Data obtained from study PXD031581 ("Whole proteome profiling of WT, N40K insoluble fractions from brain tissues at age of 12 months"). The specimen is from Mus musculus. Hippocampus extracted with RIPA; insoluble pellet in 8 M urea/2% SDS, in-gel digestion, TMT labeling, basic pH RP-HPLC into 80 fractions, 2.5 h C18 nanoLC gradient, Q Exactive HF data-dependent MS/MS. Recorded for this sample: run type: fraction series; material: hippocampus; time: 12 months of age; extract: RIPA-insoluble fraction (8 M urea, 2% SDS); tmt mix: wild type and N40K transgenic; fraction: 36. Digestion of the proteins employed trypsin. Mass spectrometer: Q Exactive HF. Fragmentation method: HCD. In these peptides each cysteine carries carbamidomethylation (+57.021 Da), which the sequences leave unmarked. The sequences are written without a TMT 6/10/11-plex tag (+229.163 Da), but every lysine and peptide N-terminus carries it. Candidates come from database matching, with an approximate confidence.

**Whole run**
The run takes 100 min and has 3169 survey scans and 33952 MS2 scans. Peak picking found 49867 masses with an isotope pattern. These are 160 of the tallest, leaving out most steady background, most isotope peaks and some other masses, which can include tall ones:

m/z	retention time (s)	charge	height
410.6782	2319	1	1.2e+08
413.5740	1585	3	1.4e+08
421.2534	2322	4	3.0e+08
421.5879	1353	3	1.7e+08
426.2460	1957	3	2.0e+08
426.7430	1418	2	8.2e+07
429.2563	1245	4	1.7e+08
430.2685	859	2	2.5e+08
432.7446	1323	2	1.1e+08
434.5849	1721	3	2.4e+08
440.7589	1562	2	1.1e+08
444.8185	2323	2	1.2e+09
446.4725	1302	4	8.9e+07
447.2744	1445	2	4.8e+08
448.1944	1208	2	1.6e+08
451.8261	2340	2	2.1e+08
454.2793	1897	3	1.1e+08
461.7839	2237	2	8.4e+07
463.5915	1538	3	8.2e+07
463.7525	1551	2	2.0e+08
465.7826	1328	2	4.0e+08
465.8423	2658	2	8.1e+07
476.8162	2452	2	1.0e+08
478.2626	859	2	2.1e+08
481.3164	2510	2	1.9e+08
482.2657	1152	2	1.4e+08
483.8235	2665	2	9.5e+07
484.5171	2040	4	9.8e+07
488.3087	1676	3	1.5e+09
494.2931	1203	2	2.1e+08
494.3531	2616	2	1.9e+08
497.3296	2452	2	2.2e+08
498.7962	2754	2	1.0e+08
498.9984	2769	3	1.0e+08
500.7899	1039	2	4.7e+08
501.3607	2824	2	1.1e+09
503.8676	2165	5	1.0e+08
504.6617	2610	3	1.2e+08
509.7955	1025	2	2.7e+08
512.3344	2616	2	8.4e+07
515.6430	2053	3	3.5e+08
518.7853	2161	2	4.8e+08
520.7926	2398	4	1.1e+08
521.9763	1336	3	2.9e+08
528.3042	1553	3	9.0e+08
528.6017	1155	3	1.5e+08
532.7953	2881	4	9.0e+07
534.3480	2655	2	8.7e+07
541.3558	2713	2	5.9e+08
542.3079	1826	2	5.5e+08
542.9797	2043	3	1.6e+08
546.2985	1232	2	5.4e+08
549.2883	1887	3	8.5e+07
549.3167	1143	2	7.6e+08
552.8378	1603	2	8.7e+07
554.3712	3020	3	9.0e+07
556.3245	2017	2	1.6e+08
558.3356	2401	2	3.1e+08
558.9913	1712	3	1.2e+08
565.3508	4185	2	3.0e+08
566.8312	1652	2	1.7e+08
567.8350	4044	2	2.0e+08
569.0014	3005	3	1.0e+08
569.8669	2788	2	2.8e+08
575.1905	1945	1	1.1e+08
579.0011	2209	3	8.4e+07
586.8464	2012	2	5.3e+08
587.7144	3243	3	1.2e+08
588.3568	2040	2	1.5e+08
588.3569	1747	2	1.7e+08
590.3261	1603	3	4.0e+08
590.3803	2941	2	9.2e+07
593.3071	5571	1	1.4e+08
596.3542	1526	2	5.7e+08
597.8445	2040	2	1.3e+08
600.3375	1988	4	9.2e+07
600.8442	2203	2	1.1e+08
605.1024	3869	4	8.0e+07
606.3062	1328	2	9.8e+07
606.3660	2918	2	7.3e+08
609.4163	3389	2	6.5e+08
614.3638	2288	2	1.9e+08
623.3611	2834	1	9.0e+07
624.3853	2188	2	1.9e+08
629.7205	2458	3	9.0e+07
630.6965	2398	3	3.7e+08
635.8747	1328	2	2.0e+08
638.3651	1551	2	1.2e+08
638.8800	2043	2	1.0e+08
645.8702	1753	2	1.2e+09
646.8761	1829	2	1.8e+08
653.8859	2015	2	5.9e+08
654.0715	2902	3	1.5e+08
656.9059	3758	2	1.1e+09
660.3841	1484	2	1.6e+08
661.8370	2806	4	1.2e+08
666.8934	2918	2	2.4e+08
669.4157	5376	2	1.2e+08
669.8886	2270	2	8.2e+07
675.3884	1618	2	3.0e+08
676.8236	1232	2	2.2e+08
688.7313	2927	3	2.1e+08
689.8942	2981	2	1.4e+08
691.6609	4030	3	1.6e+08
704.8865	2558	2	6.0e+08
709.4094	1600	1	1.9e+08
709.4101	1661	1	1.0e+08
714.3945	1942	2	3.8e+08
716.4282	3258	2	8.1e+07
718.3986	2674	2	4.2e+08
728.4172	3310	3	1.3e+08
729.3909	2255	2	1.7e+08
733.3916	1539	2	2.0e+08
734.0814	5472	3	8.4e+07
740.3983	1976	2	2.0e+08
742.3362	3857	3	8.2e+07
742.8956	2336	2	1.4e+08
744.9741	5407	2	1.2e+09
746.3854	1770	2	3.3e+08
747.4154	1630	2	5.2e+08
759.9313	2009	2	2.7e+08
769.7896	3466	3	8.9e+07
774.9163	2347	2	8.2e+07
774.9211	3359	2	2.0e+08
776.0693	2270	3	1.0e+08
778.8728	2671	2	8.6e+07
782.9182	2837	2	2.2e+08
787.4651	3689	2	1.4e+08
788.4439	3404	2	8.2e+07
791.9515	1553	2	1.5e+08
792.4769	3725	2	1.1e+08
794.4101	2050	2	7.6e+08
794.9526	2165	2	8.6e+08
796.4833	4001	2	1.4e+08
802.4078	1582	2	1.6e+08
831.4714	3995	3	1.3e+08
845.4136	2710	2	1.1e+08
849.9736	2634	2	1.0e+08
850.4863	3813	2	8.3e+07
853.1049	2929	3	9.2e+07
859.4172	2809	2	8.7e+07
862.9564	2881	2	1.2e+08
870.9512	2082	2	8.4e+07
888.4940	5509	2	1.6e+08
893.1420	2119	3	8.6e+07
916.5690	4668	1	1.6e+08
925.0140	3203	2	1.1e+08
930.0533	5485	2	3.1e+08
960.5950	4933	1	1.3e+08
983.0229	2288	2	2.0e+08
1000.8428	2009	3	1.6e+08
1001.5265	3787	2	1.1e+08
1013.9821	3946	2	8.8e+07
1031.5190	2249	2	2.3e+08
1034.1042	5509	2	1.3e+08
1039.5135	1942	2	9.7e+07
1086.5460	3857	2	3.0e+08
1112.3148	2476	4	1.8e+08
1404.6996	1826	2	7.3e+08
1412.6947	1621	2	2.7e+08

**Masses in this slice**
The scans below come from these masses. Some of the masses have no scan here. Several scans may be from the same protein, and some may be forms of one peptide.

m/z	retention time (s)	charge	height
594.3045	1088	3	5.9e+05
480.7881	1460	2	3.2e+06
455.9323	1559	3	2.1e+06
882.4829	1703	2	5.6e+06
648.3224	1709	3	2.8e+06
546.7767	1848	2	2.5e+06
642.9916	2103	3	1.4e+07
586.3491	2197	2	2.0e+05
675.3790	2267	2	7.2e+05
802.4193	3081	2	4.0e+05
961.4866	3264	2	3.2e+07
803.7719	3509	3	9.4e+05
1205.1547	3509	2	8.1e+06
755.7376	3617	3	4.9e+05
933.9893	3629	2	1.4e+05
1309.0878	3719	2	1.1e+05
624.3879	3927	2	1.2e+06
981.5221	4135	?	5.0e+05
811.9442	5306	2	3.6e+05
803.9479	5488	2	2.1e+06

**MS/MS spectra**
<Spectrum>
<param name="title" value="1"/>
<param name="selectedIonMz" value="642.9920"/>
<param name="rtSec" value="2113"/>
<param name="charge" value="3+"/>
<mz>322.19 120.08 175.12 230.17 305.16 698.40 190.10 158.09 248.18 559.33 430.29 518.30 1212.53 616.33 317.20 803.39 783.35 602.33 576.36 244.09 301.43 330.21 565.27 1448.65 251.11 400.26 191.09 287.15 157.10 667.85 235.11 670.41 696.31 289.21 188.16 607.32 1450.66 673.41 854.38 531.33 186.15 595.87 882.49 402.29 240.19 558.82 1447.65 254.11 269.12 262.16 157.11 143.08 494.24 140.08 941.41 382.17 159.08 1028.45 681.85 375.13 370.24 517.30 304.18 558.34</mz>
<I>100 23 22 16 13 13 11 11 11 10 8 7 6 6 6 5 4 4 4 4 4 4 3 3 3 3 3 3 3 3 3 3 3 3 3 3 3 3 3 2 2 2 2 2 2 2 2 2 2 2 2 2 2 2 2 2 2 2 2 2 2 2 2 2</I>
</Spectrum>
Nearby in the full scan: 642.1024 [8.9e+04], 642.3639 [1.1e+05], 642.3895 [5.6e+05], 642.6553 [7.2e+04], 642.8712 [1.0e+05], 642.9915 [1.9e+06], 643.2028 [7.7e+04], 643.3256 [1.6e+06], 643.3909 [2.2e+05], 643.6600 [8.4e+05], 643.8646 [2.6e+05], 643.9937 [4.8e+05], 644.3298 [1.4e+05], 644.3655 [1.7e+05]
Matched peaks:
175.12: y1 +R
322.19: y2 +F
494.24: y4 +GD
565.27: y5 +A
696.31: y6 +M
783.35: y7 +S
854.38: y8 +A
941.41: y9 +S
1028.45: y10 +S
1212.53: y12 +PS
317.20: b1 +S
430.29: b2 +L
559.33: b3 +E
616.33: b10^2
681.85: b11^2 +M
803.39: b14^2 +AGD
157.11: y1-H2O
158.09: y1-NH3
304.18: y2-H2O
305.16: y2-NH3
698.40: b4-NH3
882.49: b6-NH3
607.32: b10-H2O^2
289.21: a1
402.29: a2
531.33: a3
159.08: internal SA
244.09: internal AGD
375.13: internal MAGD
120.08: immonium F
230.17: whole tag
Interpretation: SLERPSSSASMAGDFR, probability 0.99
Protein: Sorbin and SH3 domain-containing protein 2 (Sorbs2, Q3UTJ2)

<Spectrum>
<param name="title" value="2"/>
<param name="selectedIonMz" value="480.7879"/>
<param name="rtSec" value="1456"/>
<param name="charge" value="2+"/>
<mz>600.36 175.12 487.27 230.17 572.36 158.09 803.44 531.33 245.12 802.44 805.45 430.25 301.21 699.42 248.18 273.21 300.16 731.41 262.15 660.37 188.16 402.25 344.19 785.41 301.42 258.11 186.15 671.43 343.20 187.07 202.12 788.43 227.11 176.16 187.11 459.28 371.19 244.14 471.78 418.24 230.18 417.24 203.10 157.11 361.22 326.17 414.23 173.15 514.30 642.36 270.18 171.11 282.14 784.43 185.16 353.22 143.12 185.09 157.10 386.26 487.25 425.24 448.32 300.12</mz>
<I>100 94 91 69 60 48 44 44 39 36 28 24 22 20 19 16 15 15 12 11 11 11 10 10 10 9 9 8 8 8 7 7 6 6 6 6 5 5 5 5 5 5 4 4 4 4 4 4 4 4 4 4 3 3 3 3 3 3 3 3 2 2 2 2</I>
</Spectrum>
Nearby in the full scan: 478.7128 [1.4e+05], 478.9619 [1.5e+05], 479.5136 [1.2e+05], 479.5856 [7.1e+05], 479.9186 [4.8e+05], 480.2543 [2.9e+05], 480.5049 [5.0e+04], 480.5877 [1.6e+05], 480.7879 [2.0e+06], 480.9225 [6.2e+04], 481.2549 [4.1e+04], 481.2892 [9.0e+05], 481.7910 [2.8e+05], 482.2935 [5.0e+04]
Matched peaks:
175.12: y1 +R
262.15: y2 +S
361.22: y3 +V
531.33: y5 +GL
660.37: y6 +E
301.21: b1 +A
430.25: b2 +E
487.27: b3 +G
600.36: b4 +L
699.42: b5 +V
157.11: y1-H2O
158.09: y1-NH3
244.14: y2-H2O
245.12: y2-NH3
344.19: y3-NH3
514.30: y5-NH3
642.36: y6-H2O
273.21: a1
402.25: a2
459.28: a3
572.36: a4
671.43: a5
471.78: p-H2O^2
143.12: internal GL-CO
171.11: internal GL
187.07: internal EG
187.11: internal VS
270.18: internal GLV
282.14: internal EGL-H2O
300.16: internal EGL
230.17: whole tag
Interpretation: AEGLVSR, probability 0.99
Protein: Aspartate beta-hydroxylase domain-containing protein 1 (Asphd1, Q2TA57)

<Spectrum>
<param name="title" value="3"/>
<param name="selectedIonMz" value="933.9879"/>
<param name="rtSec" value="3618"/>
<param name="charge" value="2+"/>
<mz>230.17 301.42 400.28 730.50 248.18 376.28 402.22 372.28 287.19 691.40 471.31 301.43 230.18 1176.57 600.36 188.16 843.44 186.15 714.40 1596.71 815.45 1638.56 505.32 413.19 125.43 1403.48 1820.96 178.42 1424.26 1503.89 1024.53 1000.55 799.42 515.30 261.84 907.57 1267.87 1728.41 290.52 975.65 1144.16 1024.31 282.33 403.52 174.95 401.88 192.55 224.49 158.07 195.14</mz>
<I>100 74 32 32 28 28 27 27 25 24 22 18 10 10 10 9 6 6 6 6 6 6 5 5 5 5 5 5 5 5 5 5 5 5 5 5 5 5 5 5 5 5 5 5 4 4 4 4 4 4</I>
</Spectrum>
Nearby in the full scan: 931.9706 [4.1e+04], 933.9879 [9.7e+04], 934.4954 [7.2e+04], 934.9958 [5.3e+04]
Matched peaks:
376.28: y1 +K
505.32: y2 +E
691.40: y3 +W
1024.53: y6 +AFD
287.19: b1 +G
400.28: b2 +I
471.31: b3 +A
600.36: b4 +E
714.40: b5 +N
843.44: b6 +E
1176.57: b9 +AFD
372.28: a2
815.45: a6
230.17: whole tag
Interpretation: GIAENEAFDWEK, probability 0.99
Protein: Tau-tubulin kinase 1 (Ttbk1, Q6PCN3)

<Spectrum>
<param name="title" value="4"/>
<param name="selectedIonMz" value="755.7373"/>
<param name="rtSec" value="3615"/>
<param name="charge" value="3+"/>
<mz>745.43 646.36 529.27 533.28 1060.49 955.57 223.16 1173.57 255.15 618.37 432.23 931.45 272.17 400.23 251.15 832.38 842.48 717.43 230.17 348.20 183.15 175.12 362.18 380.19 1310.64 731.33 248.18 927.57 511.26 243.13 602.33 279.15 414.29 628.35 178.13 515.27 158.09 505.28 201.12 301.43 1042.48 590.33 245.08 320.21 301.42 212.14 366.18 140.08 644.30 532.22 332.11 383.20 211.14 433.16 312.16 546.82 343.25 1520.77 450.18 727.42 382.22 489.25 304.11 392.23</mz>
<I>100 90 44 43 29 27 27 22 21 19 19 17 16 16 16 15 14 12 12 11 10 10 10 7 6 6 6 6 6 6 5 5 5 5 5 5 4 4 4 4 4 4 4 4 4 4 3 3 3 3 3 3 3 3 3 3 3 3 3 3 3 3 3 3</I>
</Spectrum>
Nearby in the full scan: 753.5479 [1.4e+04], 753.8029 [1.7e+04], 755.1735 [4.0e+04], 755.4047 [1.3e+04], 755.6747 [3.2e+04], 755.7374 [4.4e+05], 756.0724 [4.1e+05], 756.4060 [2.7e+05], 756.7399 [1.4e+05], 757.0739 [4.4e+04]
Matched peaks:
175.12: y1 +R
272.17: y2 +P
400.23: y3 +Q
529.27: y4 +E
644.30: y5 +D
731.33: y6 +S
832.38: y7 +T
931.45: y8 +V
1060.49: y9 +E
1173.57: y10 +I
1310.64: y11 +H
1520.77: y13 +PI
432.23: b2 +SN[Deamidated]
533.28: b3 +T
646.36: b4 +L
745.43: b5 +V
842.48: b6 +P
955.57: b7 +I
546.82: b8^2 +H
158.09: y1-NH3
255.15: y2-NH3
382.22: y3-H2O
383.20: y3-NH3
511.26: y4-H2O
1042.48: y9-H2O
515.27: b3-H2O
628.35: b4-H2O
727.42: b5-H2O
505.28: a3
618.37: a4
717.43: a5
927.57: a7
183.15: internal PI-CO
201.12: internal VT
211.14: internal PI
223.16: internal IH-CO
243.13: internal IE
245.08: internal DE
251.15: internal IH
304.11: internal TSD
332.11: internal SDE
348.20: internal PIH
362.18: internal HIE-H2O
380.19: internal HIE
433.16: internal TSDE
590.33: internal PIHIE
230.17: whole tag
Interpretation: SN[Deamidated]TLVPIHIEVTSDEQPR, probability 0.98
Protein: Sorbin and SH3 domain-containing protein 2 (Sorbs2, Q3UTJ2)

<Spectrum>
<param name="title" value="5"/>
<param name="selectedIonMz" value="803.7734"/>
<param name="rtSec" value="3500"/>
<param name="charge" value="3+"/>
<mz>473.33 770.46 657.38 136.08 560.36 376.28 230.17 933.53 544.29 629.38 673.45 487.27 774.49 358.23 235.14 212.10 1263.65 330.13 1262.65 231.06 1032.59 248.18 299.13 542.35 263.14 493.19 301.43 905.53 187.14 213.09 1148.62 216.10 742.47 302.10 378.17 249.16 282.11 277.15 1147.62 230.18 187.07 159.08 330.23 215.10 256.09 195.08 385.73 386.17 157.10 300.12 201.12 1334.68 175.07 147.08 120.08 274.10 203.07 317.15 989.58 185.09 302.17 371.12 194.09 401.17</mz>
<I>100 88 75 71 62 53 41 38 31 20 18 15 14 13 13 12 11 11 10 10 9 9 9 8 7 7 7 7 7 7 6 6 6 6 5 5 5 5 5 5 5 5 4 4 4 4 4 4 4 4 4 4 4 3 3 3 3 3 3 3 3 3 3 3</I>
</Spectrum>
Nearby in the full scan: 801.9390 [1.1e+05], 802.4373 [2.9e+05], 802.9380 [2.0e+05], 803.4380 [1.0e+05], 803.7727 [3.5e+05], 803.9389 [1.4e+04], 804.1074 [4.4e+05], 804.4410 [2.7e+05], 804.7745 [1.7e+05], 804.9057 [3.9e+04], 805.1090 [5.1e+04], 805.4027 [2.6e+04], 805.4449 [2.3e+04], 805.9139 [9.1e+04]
Matched peaks:
376.28: y1 +K
473.33: y2 +P
560.36: y3 +S
673.45: y4 +I
774.49: y5 +T
989.58: y7 +SQ
358.23: b1 +Q
487.27: b2 +E
544.29: b3 +G
657.38: b4 +I
770.46: b5 +L
933.53: b6 +Y
1032.59: b7 +V
1147.62: b8 +D
1262.65: b9 +D
542.35: y3-H2O
330.23: a1
629.38: a4
742.47: a5
905.53: a6
147.08: internal SS-CO
157.10: internal SP-CO
159.08: internal AS
175.07: internal SS
185.09: internal SP
187.07: internal EG
201.12: internal IS
203.07: internal DD-CO
215.10: internal VD
216.10: internal SQ
231.06: internal DD
235.14: internal YV-CO
249.16: internal LY-CO
256.09: internal DAS-H2O
263.14: internal YV
274.10: internal DAS
277.15: internal LY
299.13: internal SQT-H2O
302.10: internal DDA
302.17: internal TIS
317.15: internal SQT
330.13: internal VDD
378.17: internal YVD
401.17: internal VDDA
493.19: internal YVDD
136.08: immonium Y
230.17: whole tag
1148.62: b8 iso1
1263.65: b9 iso1
Interpretation: QEGILYVDDASSQTISPK, probability 0.99
Protein: Laminin subunit alpha-2 (Lama2, Q60675)

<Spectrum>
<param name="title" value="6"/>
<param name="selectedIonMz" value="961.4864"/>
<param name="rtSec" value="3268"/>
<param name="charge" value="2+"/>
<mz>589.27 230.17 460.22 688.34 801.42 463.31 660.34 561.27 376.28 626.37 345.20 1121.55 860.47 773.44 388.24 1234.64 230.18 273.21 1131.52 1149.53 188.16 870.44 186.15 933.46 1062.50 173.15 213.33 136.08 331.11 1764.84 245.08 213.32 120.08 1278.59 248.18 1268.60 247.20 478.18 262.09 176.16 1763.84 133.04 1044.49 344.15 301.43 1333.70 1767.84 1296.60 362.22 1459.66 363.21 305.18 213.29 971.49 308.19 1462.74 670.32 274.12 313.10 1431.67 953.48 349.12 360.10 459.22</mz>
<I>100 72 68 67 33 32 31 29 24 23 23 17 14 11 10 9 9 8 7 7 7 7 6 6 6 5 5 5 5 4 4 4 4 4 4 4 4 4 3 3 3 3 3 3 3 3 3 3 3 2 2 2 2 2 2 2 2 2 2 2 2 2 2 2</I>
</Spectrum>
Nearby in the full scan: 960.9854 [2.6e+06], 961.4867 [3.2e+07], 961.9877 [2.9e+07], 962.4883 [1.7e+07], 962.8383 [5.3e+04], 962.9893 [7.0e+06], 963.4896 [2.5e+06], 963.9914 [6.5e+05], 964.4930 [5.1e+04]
Matched peaks:
376.28: y1 +K
463.31: y2 +S
626.37: y3 +Y
773.44: y4 +F
860.47: y5 +S
1121.55: y7 +CT
1234.64: y8 +I
1333.70: y9 +V
1462.74: y10 +E
345.20: b1 +D
460.22: b2 +D
589.27: b3 +E
688.34: b4 +V
801.42: b5 +I
1062.50: b7 +CT
1149.53: b8 +S
1296.60: b9 +F
1459.66: b10 +Y
670.32: b4-H2O
1044.49: b7-H2O
1131.52: b8-H2O
1278.59: b9-H2O
660.34: a4
1268.60: a9
1431.67: a10
245.08: internal DE
262.09: internal CT
274.12: internal IC
331.11: internal CTS-H2O
344.15: internal DEV
349.12: internal CTS
120.08: immonium F
133.04: immonium C(cam)
136.08: immonium Y
230.17: whole tag
Interpretation: DDEVICTSFYSK, probability 0.99
Protein: Laminin subunit alpha-2 (Lama2, Q60675)

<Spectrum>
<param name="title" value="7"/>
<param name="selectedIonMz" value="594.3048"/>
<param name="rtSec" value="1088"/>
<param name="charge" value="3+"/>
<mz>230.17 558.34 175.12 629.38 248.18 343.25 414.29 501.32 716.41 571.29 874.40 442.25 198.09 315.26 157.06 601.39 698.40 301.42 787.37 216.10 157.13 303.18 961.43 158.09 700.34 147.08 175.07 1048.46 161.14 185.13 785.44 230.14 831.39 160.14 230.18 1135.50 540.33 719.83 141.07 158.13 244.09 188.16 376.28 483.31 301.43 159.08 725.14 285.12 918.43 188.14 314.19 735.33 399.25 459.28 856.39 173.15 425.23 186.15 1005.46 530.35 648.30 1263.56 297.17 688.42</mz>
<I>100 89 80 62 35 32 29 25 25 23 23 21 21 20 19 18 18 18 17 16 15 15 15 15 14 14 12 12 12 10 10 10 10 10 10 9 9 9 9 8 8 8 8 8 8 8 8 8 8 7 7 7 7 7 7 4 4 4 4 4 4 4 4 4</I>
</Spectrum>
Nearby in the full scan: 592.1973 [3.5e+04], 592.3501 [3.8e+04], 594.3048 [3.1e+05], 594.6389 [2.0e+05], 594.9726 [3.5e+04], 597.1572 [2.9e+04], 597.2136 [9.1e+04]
Matched peaks:
175.12: y1 +R
459.28: y3 +QR
230.14: y3^2
719.83: y14^2
343.25: b1 +L
414.29: b2 +A
501.32: b3 +S
558.34: b4 +G
629.38: b5 +A
716.41: b6 +S
158.09: y1-NH3
314.19: y2-NH3
442.25: y3-NH3
571.29: y4-NH3
700.34: y5-NH3
787.37: y6-NH3
874.40: y7-NH3
961.43: y8-NH3
1048.46: y9-NH3
1135.50: y10-NH3
1263.56: y12-NH3
483.31: b3-H2O
540.33: b4-H2O
698.40: b6-H2O
785.44: b7-H2O
315.26: a1
530.35: a4
601.39: a5
688.42: a6
141.07: internal AS-H2O
147.08: internal SS-CO
157.06: internal SS-H2O
159.08: internal AS
175.07: internal SS
198.09: internal ASG-H2O
216.10: internal ASG
230.17: whole tag
Interpretation: LASGASSSSSEEQRR, probability 0.99
Protein: Tau-tubulin kinase 1 (Ttbk1, Q6PCN3)

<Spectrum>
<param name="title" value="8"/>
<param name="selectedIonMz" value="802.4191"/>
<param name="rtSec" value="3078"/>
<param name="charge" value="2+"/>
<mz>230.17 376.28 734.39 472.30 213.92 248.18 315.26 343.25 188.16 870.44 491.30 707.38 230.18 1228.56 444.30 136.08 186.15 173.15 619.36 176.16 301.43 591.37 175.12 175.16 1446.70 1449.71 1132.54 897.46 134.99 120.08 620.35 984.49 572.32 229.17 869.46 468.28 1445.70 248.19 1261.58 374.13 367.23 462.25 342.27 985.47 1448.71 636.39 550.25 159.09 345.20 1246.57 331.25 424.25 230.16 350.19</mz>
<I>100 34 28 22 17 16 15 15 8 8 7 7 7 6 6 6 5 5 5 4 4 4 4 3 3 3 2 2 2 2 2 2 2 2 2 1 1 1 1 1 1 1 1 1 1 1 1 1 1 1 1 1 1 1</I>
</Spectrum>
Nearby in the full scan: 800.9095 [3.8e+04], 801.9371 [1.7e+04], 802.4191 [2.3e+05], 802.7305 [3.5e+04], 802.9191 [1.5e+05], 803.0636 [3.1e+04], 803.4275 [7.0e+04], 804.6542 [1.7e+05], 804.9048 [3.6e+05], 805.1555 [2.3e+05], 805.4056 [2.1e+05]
Matched peaks:
376.28: y1 +K
491.30: y2 +D
620.35: y3 +E
707.38: y4 +S
870.44: y5 +Y
985.47: y6 +D
1132.54: y7 +F
1261.58: y8 +E
343.25: b1 +L
472.30: b2 +E
619.36: b3 +F
734.39: b4 +D
897.46: b5 +Y
984.49: b6 +S
1228.56: b8 +ED
315.26: a1
444.30: a2
591.37: a3
869.46: a5
120.08: immonium F
136.08: immonium Y
230.17: whole tag
Interpretation: LEFDYSEDK, probability 0.99
Protein: Transforming acidic coiled-coil-containing protein 2 (Tacc2, Q9JJG0)

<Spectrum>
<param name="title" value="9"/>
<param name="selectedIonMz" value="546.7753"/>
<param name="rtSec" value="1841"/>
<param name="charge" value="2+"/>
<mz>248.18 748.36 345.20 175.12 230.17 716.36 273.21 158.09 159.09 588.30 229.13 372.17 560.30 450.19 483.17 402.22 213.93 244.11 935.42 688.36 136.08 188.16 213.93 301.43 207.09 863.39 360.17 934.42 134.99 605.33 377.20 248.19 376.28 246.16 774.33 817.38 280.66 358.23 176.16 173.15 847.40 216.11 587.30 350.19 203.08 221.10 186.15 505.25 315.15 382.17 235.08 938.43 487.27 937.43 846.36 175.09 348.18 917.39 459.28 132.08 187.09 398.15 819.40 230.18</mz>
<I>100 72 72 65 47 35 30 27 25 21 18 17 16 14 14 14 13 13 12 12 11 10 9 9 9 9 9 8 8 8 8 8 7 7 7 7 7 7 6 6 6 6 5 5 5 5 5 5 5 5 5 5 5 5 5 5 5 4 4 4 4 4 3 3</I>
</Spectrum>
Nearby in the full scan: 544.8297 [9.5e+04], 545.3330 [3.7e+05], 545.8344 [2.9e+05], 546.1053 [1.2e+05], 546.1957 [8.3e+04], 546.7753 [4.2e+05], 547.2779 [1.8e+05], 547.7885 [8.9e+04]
Matched peaks:
175.12: y1 +R
246.16: y2 +A
377.20: y3 +M
505.25: y4 +Q
748.36: y6 +GW
345.20: b1 +N[Deamidated]
402.22: b2 +G
588.30: b3 +W
716.36: b4 +Q
847.40: b5 +M
158.09: y1-NH3
229.13: y2-NH3
360.17: y3-NH3
560.30: a3
688.36: a4
819.40: a5
175.09: internal MA-CO
203.08: internal MA
216.11: internal GW-CO
244.11: internal GW
315.15: internal WQ
372.17: internal GWQ
159.09: immonium W
230.17: whole tag
Interpretation: N[Deamidated]GWQMAR, probability 0.99
Protein: Sorbin and SH3 domain-containing protein 2 (Sorbs2, Q3UTJ2)

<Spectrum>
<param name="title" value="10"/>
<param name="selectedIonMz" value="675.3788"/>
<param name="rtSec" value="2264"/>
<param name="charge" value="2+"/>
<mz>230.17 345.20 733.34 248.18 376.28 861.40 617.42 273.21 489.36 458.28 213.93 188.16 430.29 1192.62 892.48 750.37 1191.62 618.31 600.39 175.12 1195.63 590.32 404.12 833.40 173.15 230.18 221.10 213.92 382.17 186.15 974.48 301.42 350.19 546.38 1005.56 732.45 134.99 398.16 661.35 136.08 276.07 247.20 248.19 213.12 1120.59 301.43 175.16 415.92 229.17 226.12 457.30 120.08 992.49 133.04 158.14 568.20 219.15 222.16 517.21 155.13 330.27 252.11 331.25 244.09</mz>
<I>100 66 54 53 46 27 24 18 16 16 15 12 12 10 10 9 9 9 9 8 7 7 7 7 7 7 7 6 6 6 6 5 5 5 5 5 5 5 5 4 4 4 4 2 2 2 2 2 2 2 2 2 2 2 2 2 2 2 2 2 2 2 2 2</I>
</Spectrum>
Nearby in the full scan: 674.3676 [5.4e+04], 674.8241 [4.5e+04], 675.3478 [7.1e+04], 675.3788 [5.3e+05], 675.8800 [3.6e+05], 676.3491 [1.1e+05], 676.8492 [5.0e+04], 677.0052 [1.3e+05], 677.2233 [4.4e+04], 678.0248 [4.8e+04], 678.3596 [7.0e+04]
Matched peaks:
376.28: y1 +K
489.36: y2 +I
617.42: y3 +Q
732.45: y4 +D
892.48: y5 +C
1005.56: y6 +I
345.20: b1 +D
458.28: b2 +I
618.31: b3 +C
733.34: b4 +D
861.40: b5 +Q
974.48: b6 +I
600.39: y3-NH3
430.29: a2
590.32: a3
833.40: a5
244.09: internal DQ
276.07: internal CD
404.12: internal CDQ
517.21: internal ICDQ
133.04: immonium C(cam)
230.17: whole tag
Interpretation: DICDQIK, probability 0.99
Protein: Sorbin and SH3 domain-containing protein 2 (Sorbs2, Q3UTJ2)

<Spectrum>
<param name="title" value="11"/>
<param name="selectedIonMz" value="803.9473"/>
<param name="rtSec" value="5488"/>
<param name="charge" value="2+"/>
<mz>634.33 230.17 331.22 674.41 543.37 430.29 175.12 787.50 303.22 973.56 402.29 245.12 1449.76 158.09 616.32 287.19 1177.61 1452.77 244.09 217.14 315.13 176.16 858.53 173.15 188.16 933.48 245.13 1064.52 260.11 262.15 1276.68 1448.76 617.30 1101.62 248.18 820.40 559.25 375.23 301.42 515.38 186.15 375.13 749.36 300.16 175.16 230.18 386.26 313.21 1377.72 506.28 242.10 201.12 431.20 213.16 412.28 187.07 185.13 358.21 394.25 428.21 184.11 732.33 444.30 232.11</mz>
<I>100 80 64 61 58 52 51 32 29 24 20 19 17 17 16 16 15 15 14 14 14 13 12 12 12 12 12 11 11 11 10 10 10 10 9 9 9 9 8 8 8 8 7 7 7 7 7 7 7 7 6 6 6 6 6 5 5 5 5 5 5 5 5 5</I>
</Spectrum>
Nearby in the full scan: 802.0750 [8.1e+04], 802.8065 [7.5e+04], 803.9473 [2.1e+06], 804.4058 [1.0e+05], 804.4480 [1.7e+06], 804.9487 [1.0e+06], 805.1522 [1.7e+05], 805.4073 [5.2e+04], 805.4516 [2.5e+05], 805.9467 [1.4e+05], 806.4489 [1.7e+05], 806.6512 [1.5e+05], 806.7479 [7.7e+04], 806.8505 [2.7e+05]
Matched peaks:
175.12: y1 +R
262.15: y2 +S
375.23: y3 +I
506.28: y4 +M
634.33: y5 +Q
749.36: y6 +D
820.40: y7 +A
933.48: y8 +L
1064.52: y9 +M
1177.61: y10 +L
1276.68: y11 +V
331.22: b1 +T
430.29: b2 +V
543.37: b3 +L
674.41: b4 +M
787.50: b5 +L
858.53: b6 +A
973.56: b7 +D
1101.62: b8 +Q
158.09: y1-NH3
245.12: y2-NH3
358.21: y3-NH3
616.32: y5-H2O
617.30: y5-NH3
732.33: y6-NH3
412.28: b2-H2O
303.22: a1
402.29: a2
515.38: a3
185.13: internal LA
187.07: internal AD
201.12: internal IS
213.16: internal VL
217.14: internal LM-CO
232.11: internal QM-CO
244.09: internal DQ
245.13: internal LM
260.11: internal QM
300.16: internal LAD
315.13: internal ADQ
375.13: internal DQM
428.21: internal LADQ
431.20: internal MLAD
230.17: whole tag
Interpretation: TVLMLADQMISR, probability 0.99
Protein: Casein kinase I isoform alpha (Csnk1a1, Q8BK63)

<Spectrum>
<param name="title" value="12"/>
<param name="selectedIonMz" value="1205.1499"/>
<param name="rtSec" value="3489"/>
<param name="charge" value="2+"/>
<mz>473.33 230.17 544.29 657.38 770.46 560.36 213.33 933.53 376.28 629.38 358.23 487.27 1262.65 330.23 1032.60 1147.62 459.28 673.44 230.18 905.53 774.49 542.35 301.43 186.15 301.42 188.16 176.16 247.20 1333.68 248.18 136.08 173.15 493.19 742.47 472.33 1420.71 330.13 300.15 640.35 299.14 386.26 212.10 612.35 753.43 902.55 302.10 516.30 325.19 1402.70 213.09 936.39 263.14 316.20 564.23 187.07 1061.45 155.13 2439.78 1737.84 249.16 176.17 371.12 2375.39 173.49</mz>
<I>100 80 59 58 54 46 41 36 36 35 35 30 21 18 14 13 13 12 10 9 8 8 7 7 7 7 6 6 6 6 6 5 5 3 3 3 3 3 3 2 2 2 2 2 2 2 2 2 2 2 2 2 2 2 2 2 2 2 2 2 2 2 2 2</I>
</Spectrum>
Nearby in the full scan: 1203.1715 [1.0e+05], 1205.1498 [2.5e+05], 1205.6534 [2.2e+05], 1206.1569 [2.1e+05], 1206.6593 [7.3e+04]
The same neutral mass as scan 5, in a different charge state and at about the same time. The peaks in common include that scan's b7, b8, b9, y1, y2, y3, y4 and y5.
Matched peaks:
376.28: y1 +K
473.33: y2 +P
560.36: y3 +S
673.44: y4 +I
774.49: y5 +T
902.55: y6 +Q
358.23: b1 +Q
487.27: b2 +E
544.29: b3 +G
657.38: b4 +I
770.46: b5 +L
933.53: b6 +Y
1032.60: b7 +V
1147.62: b8 +D
1262.65: b9 +D
1333.68: b10 +A
1420.71: b11 +S
542.35: y3-H2O
640.35: b4-NH3
753.43: b5-NH3
1402.70: b11-H2O
330.23: a1
459.28: a2
516.30: a3
629.38: a4
742.47: a5
905.53: a6
187.07: internal EG
263.14: internal YV
300.15: internal EGI
302.10: internal DDA
330.13: internal VDD
493.19: internal YVDD
136.08: immonium Y
230.17: whole tag
Interpretation: QEGILYVDDASSQTISPK, probability 0.99
Protein: Laminin subunit alpha-2 (Lama2, Q60675)

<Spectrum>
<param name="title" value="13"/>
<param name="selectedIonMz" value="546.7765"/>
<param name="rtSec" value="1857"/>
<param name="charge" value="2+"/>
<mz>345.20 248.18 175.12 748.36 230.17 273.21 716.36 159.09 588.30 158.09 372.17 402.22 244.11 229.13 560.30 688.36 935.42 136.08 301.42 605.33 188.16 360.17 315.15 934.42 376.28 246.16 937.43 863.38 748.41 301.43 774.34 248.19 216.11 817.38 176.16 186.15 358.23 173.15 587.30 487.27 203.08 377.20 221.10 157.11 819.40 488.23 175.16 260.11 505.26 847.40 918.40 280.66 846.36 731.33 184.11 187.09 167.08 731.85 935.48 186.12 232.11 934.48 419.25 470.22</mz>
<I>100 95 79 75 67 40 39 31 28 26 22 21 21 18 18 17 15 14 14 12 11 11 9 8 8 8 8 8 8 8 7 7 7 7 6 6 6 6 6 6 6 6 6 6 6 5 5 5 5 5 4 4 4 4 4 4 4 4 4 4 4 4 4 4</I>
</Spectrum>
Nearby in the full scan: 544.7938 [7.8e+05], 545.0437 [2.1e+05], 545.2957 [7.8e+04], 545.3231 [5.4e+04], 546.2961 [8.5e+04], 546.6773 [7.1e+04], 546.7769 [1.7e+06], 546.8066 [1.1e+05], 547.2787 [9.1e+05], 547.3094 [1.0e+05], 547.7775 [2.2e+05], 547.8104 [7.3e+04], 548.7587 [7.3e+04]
Same precursor as scan 9 and at about the same time. Recurring here: that scan's b3, b4, b5, y1, y2, y3, y4 and y6.
Matched peaks:
175.12: y1 +R
246.16: y2 +A
377.20: y3 +M
505.26: y4 +Q
748.36: y6 +GW
345.20: b1 +N[Deamidated]
402.22: b2 +G
588.30: b3 +W
716.36: b4 +Q
847.40: b5 +M
157.11: y1-H2O
158.09: y1-NH3
229.13: y2-NH3
360.17: y3-NH3
488.23: y4-NH3
731.33: y6-NH3
560.30: a3
688.36: a4
819.40: a5
203.08: internal MA
216.11: internal GW-CO
232.11: internal QM-CO
244.11: internal GW
260.11: internal QM
315.15: internal WQ
372.17: internal GWQ
159.09: immonium W
230.17: whole tag
Interpretation: N[Deamidated]GWQMAR, probability 0.99
Protein: Sorbin and SH3 domain-containing protein 2 (Sorbs2, Q3UTJ2)

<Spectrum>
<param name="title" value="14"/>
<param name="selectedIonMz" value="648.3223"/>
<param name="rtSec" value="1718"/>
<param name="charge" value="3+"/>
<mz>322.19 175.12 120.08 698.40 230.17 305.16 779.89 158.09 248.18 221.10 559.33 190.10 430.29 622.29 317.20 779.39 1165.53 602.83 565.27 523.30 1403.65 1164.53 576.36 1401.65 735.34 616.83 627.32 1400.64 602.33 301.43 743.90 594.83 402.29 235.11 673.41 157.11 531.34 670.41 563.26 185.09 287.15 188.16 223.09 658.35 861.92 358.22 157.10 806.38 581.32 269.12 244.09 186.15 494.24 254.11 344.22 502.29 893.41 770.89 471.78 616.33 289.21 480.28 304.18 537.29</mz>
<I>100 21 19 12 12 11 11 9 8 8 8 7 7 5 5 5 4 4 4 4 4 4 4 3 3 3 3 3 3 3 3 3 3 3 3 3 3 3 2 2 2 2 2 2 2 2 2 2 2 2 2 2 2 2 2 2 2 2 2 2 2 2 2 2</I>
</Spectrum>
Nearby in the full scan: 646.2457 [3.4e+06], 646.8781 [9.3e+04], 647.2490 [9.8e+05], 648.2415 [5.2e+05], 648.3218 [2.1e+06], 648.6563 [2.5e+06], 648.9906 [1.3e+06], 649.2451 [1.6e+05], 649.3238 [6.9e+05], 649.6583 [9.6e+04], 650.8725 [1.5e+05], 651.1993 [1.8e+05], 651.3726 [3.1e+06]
Compared with scan 1, the neutral mass is about 15.99 Da heavier. Shared peaks include scan 1's b1, b2, b3, b10^2, y1, y2, y4 and y5.
Matched peaks:
175.12: y1 +R
322.19: y2 +F
494.24: y4 +GD
565.27: y5 +A
317.20: b1 +S
430.29: b2 +L
559.33: b3 +E
358.22: b4^2 +R
537.29: b8^2
616.33: b10^2 +AS
157.11: y1-H2O
158.09: y1-NH3
304.18: y2-H2O
305.16: y2-NH3
735.34: y7-CH4SO
806.38: y8-CH4SO
893.41: y9-CH4SO
1164.53: y12-CH4SO
698.40: b4-NH3
289.21: a1
402.29: a2
531.34: a3
157.10: internal PS-CO
185.09: internal PS
244.09: internal AGD
120.08: immonium F
230.17: whole tag
1165.53: y12-CH4SO iso1
Interpretation: SLERPSSSASM[Oxidation]AGDFR, probability 0.99
Protein: Sorbin and SH3 domain-containing protein 2 (Sorbs2, Q3UTJ2)

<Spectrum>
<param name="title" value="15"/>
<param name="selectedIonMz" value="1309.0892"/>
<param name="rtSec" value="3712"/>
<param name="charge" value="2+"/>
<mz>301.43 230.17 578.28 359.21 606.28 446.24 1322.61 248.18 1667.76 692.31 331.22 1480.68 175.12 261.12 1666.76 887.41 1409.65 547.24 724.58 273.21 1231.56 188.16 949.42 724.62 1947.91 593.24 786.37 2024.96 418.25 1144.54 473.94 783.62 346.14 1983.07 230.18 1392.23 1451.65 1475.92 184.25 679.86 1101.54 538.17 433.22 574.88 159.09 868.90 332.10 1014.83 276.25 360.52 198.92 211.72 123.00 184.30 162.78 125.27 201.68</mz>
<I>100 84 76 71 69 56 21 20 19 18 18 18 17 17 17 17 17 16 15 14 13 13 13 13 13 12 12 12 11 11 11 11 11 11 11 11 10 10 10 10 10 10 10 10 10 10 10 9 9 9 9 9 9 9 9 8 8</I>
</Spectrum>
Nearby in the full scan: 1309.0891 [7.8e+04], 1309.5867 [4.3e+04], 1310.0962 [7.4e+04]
Matched peaks:
175.12: y1 +R
433.22: y4 +GNS
593.24: y5 +C
692.31: y6 +V
949.42: y8 +QE
1322.61: y11 +PYI
1409.65: y12 +S
1480.68: y13 +A
1666.76: y14 +W
359.21: b1 +E
446.24: b2 +S
606.28: b3 +C
1947.91: y17-CH4SO
786.37: b5-CH4SO
887.41: b6-CH4SO
1144.54: b8-CH4SO
1231.56: b9-CH4SO
331.22: a1
418.25: a2
578.28: a3
261.12: internal PY
332.10: internal CGN
346.14: internal PM[Oxidation]T
159.09: immonium W
230.17: whole tag
1667.76: y14 iso1
Interpretation: ESCPM[Oxidation]TWASPYIQEVCGNSR, probability 0.99
Protein: Sorbin and SH3 domain-containing protein 2 (Sorbs2, Q3UTJ2)

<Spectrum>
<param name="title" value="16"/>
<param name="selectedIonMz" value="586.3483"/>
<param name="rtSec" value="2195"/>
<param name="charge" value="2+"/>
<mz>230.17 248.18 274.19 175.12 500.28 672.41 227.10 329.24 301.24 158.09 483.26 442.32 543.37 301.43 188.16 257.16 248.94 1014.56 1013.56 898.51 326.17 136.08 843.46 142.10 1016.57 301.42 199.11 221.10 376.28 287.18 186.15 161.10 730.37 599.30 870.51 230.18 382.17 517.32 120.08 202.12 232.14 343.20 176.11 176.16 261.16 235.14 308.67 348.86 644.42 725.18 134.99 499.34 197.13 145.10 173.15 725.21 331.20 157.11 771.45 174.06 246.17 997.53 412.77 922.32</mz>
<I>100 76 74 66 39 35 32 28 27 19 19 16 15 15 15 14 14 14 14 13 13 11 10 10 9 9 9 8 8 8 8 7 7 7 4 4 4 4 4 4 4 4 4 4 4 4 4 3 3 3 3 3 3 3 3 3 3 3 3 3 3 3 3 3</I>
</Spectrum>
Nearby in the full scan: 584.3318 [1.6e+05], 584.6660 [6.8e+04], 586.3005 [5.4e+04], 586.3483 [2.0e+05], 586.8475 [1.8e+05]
Matched peaks:
175.12: y1 +R
274.19: y2 +V
500.28: y4 +PE
730.37: y6 +TE
843.46: y7 +L
329.24: b1 +V
442.32: b2 +L
543.37: b3 +T
672.41: b4 +E
898.51: b6 +PE
157.11: y1-H2O
158.09: y1-NH3
257.16: y2-NH3
483.26: y4-NH3
301.24: a1
644.42: a4
870.51: a6
199.11: internal EP-CO
227.10: internal EP
326.17: internal PEV
230.17: whole tag
Interpretation: VLTEPEVR, probability 0.99
Protein: Serine/threonine-protein kinase PLK2 (Plk2, P53351)

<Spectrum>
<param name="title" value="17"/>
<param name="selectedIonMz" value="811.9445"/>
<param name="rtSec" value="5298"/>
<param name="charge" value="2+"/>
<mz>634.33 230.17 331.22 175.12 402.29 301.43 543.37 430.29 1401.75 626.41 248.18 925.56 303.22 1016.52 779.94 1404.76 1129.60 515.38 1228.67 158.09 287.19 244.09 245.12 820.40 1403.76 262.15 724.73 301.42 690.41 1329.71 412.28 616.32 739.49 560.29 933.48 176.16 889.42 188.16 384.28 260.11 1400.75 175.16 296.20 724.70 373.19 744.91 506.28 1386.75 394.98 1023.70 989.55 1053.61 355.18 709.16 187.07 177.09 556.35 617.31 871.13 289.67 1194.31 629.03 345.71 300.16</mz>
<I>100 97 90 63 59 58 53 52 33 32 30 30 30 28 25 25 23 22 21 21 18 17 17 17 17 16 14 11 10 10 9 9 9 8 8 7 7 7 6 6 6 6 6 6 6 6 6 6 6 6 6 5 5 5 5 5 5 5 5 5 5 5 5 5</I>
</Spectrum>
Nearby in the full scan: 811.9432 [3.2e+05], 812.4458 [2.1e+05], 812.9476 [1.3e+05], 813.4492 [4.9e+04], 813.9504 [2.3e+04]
Compared with scan 11, the neutral mass is about 15.99 Da heavier. The peaks in common include that scan's b2, b3, y1, y2, y4, y5, y7 and y8. Shifted by that mass: that scan's b4 to 690.41, b7 to 989.55.
Matched peaks:
175.12: y1 +R
262.15: y2 +S
506.28: y4 +MI
634.33: y5 +Q
820.40: y7 +AD
933.48: y8 +L
331.22: b1 +T
430.29: b2 +V
543.37: b3 +L
690.41: b4 +M[Oxidation]
989.55: b7 +LAD
158.09: y1-NH3
245.12: y2-NH3
616.32: y5-H2O
617.31: y5-NH3
1016.52: y9-CH4SO
1129.60: y10-CH4SO
1228.67: y11-CH4SO
412.28: b2-H2O
626.41: b4-CH4SO
739.49: b5-CH4SO
925.56: b7-CH4SO
1053.61: b8-CH4SO
303.22: a1
402.29: a2
515.38: a3
779.94: p-CH4SO^2
187.07: internal AD
244.09: internal DQ
260.11: internal QM
300.16: internal LAD
373.19: internal QMI
230.17: whole tag
Interpretation: TVLM[Oxidation]LADQMISR, probability 0.99
Protein: Casein kinase I isoform alpha (Csnk1a1, Q8BK63)

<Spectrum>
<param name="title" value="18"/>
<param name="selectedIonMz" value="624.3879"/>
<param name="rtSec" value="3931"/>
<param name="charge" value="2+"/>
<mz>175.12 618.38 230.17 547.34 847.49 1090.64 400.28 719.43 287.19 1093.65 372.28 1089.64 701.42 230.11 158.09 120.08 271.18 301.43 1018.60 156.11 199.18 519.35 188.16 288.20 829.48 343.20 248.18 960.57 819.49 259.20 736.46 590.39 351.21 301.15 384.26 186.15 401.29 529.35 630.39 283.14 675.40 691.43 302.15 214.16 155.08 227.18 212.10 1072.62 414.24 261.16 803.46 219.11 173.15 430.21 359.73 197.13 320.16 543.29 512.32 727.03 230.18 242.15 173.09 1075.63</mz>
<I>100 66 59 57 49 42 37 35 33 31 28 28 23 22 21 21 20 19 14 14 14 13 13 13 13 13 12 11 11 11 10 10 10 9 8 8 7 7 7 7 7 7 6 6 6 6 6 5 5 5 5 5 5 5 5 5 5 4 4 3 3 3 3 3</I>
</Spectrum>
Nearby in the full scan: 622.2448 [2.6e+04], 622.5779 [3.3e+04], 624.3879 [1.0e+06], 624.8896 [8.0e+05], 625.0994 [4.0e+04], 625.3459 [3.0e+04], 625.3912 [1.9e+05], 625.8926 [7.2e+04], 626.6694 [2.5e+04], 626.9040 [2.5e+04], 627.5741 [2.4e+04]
Matched peaks:
175.12: y1 +R
288.20: y2 +I
401.29: y3 +L
529.35: y4 +Q
630.39: y5 +T
287.19: b1 +G
400.28: b2 +L
547.34: b3 +F
618.38: b4 +A
719.43: b5 +T
847.49: b6 +Q
960.57: b7 +L
158.09: y1-NH3
271.18: y2-NH3
384.26: y3-NH3
512.32: y4-NH3
829.48: b6-H2O
259.20: a1
372.28: a2
519.35: a3
590.39: a4
691.43: a5
819.49: a6
155.08: internal AT-H2O
173.09: internal AT
199.18: internal LI-CO
212.10: internal TQ-H2O
214.16: internal QL-CO
219.11: internal FA
227.18: internal LI
230.11: internal TQ
242.15: internal QL
261.16: internal LF
283.14: internal ATQ-H2O
301.15: internal ATQ
302.15: internal FAT-H2O
320.16: internal FAT
343.20: internal TQL
414.24: internal ATQL
120.08: immonium F
230.17: whole tag
Interpretation: GLFATQLIR, probability 0.99
Protein: Protein-lysine N-trimethyltransferase SMYD5 (Smyd5, Q3TYX3)

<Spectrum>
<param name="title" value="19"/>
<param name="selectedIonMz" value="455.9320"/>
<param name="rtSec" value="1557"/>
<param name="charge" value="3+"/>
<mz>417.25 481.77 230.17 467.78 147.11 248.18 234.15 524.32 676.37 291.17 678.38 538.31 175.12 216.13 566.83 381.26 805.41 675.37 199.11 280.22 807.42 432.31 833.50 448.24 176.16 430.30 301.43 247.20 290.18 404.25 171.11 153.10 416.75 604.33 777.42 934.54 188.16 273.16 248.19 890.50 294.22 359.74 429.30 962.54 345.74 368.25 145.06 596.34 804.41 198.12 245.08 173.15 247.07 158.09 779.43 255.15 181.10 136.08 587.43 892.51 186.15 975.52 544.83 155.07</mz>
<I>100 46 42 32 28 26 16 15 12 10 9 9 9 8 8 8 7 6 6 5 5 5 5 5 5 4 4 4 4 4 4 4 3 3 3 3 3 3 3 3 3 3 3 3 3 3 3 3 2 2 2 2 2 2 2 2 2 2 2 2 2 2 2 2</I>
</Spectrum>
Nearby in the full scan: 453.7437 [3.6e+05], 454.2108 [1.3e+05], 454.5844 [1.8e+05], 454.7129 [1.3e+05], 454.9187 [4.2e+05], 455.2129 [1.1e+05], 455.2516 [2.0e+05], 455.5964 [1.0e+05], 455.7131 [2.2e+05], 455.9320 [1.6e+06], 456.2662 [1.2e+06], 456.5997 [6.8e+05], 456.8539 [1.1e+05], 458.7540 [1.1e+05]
Matched peaks: no ion series assigned
Interpretation: no peptide assigned

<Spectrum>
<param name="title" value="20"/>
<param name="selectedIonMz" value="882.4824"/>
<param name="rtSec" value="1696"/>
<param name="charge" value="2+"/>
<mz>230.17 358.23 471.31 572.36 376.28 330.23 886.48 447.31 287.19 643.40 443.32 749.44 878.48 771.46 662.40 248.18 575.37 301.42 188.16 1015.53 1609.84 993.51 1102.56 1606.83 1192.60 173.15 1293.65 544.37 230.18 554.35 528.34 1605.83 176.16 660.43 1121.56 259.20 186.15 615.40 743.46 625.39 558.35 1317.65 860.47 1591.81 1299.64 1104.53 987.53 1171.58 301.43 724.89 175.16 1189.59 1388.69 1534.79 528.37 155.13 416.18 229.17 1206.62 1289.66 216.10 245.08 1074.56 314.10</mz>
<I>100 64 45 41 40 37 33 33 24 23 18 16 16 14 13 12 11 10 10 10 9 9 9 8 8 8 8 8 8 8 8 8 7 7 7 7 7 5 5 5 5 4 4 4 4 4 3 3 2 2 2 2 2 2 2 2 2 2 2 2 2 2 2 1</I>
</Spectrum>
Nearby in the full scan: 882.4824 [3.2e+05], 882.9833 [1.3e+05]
Matched peaks:
376.28: y1 +K
447.31: y2 +A
575.37: y3 +Q
662.40: y4 +S
749.44: y5 +S
878.48: y6 +E
993.51: y7 +D
1121.56: y8 +Q
1192.60: y9 +A
1293.65: y10 +T
287.19: b1 +G
358.23: b2 +A
471.31: b3 +L
572.36: b4 +T
643.40: b5 +A
771.46: b6 +Q
886.48: b7 +D
1015.53: b8 +E
1102.56: b9 +S
1189.59: b10 +S
1317.65: b11 +Q
1388.69: b12 +A
558.35: y3-NH3
860.47: y6-H2O
1104.53: y8-NH3
554.35: b4-H2O
625.39: b5-H2O
1171.58: b10-H2O
1299.64: b11-H2O
259.20: a1
330.23: a2
443.32: a3
544.37: a4
615.40: a5
743.46: a6
987.53: a8
1074.56: a9
1289.66: a11
216.10: internal SQ
245.08: internal DE
416.18: internal TAQD
230.17: whole tag
Interpretation: GALTAQDESSQAK, probability 0.99
Protein: A-kinase anchor protein 8-like (Akap8l, Q9R0L7)

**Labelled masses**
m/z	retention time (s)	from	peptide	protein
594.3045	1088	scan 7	LASGASSSSSEEQRR	Ttbk1
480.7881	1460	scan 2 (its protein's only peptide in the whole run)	AEGLVSR	Asphd1 (rests on one peptide)
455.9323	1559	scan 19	unlabelled	-
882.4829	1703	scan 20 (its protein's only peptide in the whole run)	GALTAQDESSQAK	Akap8l (rests on one peptide)
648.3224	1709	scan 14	SLERPSSSASM[Oxidation]AGDFR	Sorbs2
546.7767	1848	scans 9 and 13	N[Deamidated]GWQMAR	Sorbs2
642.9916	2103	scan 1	SLERPSSSASMAGDFR	Sorbs2
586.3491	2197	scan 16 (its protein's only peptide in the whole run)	VLTEPEVR	Plk2 (rests on one peptide)
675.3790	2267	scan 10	DICDQIK	Sorbs2
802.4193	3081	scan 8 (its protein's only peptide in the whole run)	LEFDYSEDK	Tacc2 (rests on one peptide)
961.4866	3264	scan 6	DDEVICTSFYSK	Lama2
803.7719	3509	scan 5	QEGILYVDDASSQTISPK	Lama2
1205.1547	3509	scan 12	QEGILYVDDASSQTISPK	Lama2
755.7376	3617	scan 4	SN[Deamidated]TLVPIHIEVTSDEQPR	Sorbs2
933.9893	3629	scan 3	GIAENEAFDWEK	Ttbk1
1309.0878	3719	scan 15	ESCPM[Oxidation]TWASPYIQEVCGNSR	Sorbs2
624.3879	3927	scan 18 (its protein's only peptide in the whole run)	GLFATQLIR	Smyd5 (rests on one peptide)
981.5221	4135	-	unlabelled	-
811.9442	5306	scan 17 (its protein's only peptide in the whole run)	TVLM[Oxidation]LADQMISR	Csnk1a1 (rests on one peptide)
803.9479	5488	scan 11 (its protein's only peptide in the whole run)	TVLMLADQMISR	Csnk1a1 (rests on one peptide)

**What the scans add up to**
- Scans 1, 4, 9, 10, 13, 14 and 15: 5 peptides of Sorbin and SH3 domain-containing protein 2 (Sorbs2, Q3UTJ2). These scans cover residues 319-334, 436-442, 496-515, 653-670 and 816-822 of its 1180 residues.
- Scans 3 and 7: 2 peptides of Tau-tubulin kinase 1 (Ttbk1, Q6PCN3). These scans cover residues 301-312 and 1098-1112 of its 1308 residues.
- Scans 5, 6 and 12: 2 peptides of Laminin subunit alpha-2 (Lama2, Q60675). These scans cover residues 190-201 and 2853-2870 of its 3118 residues.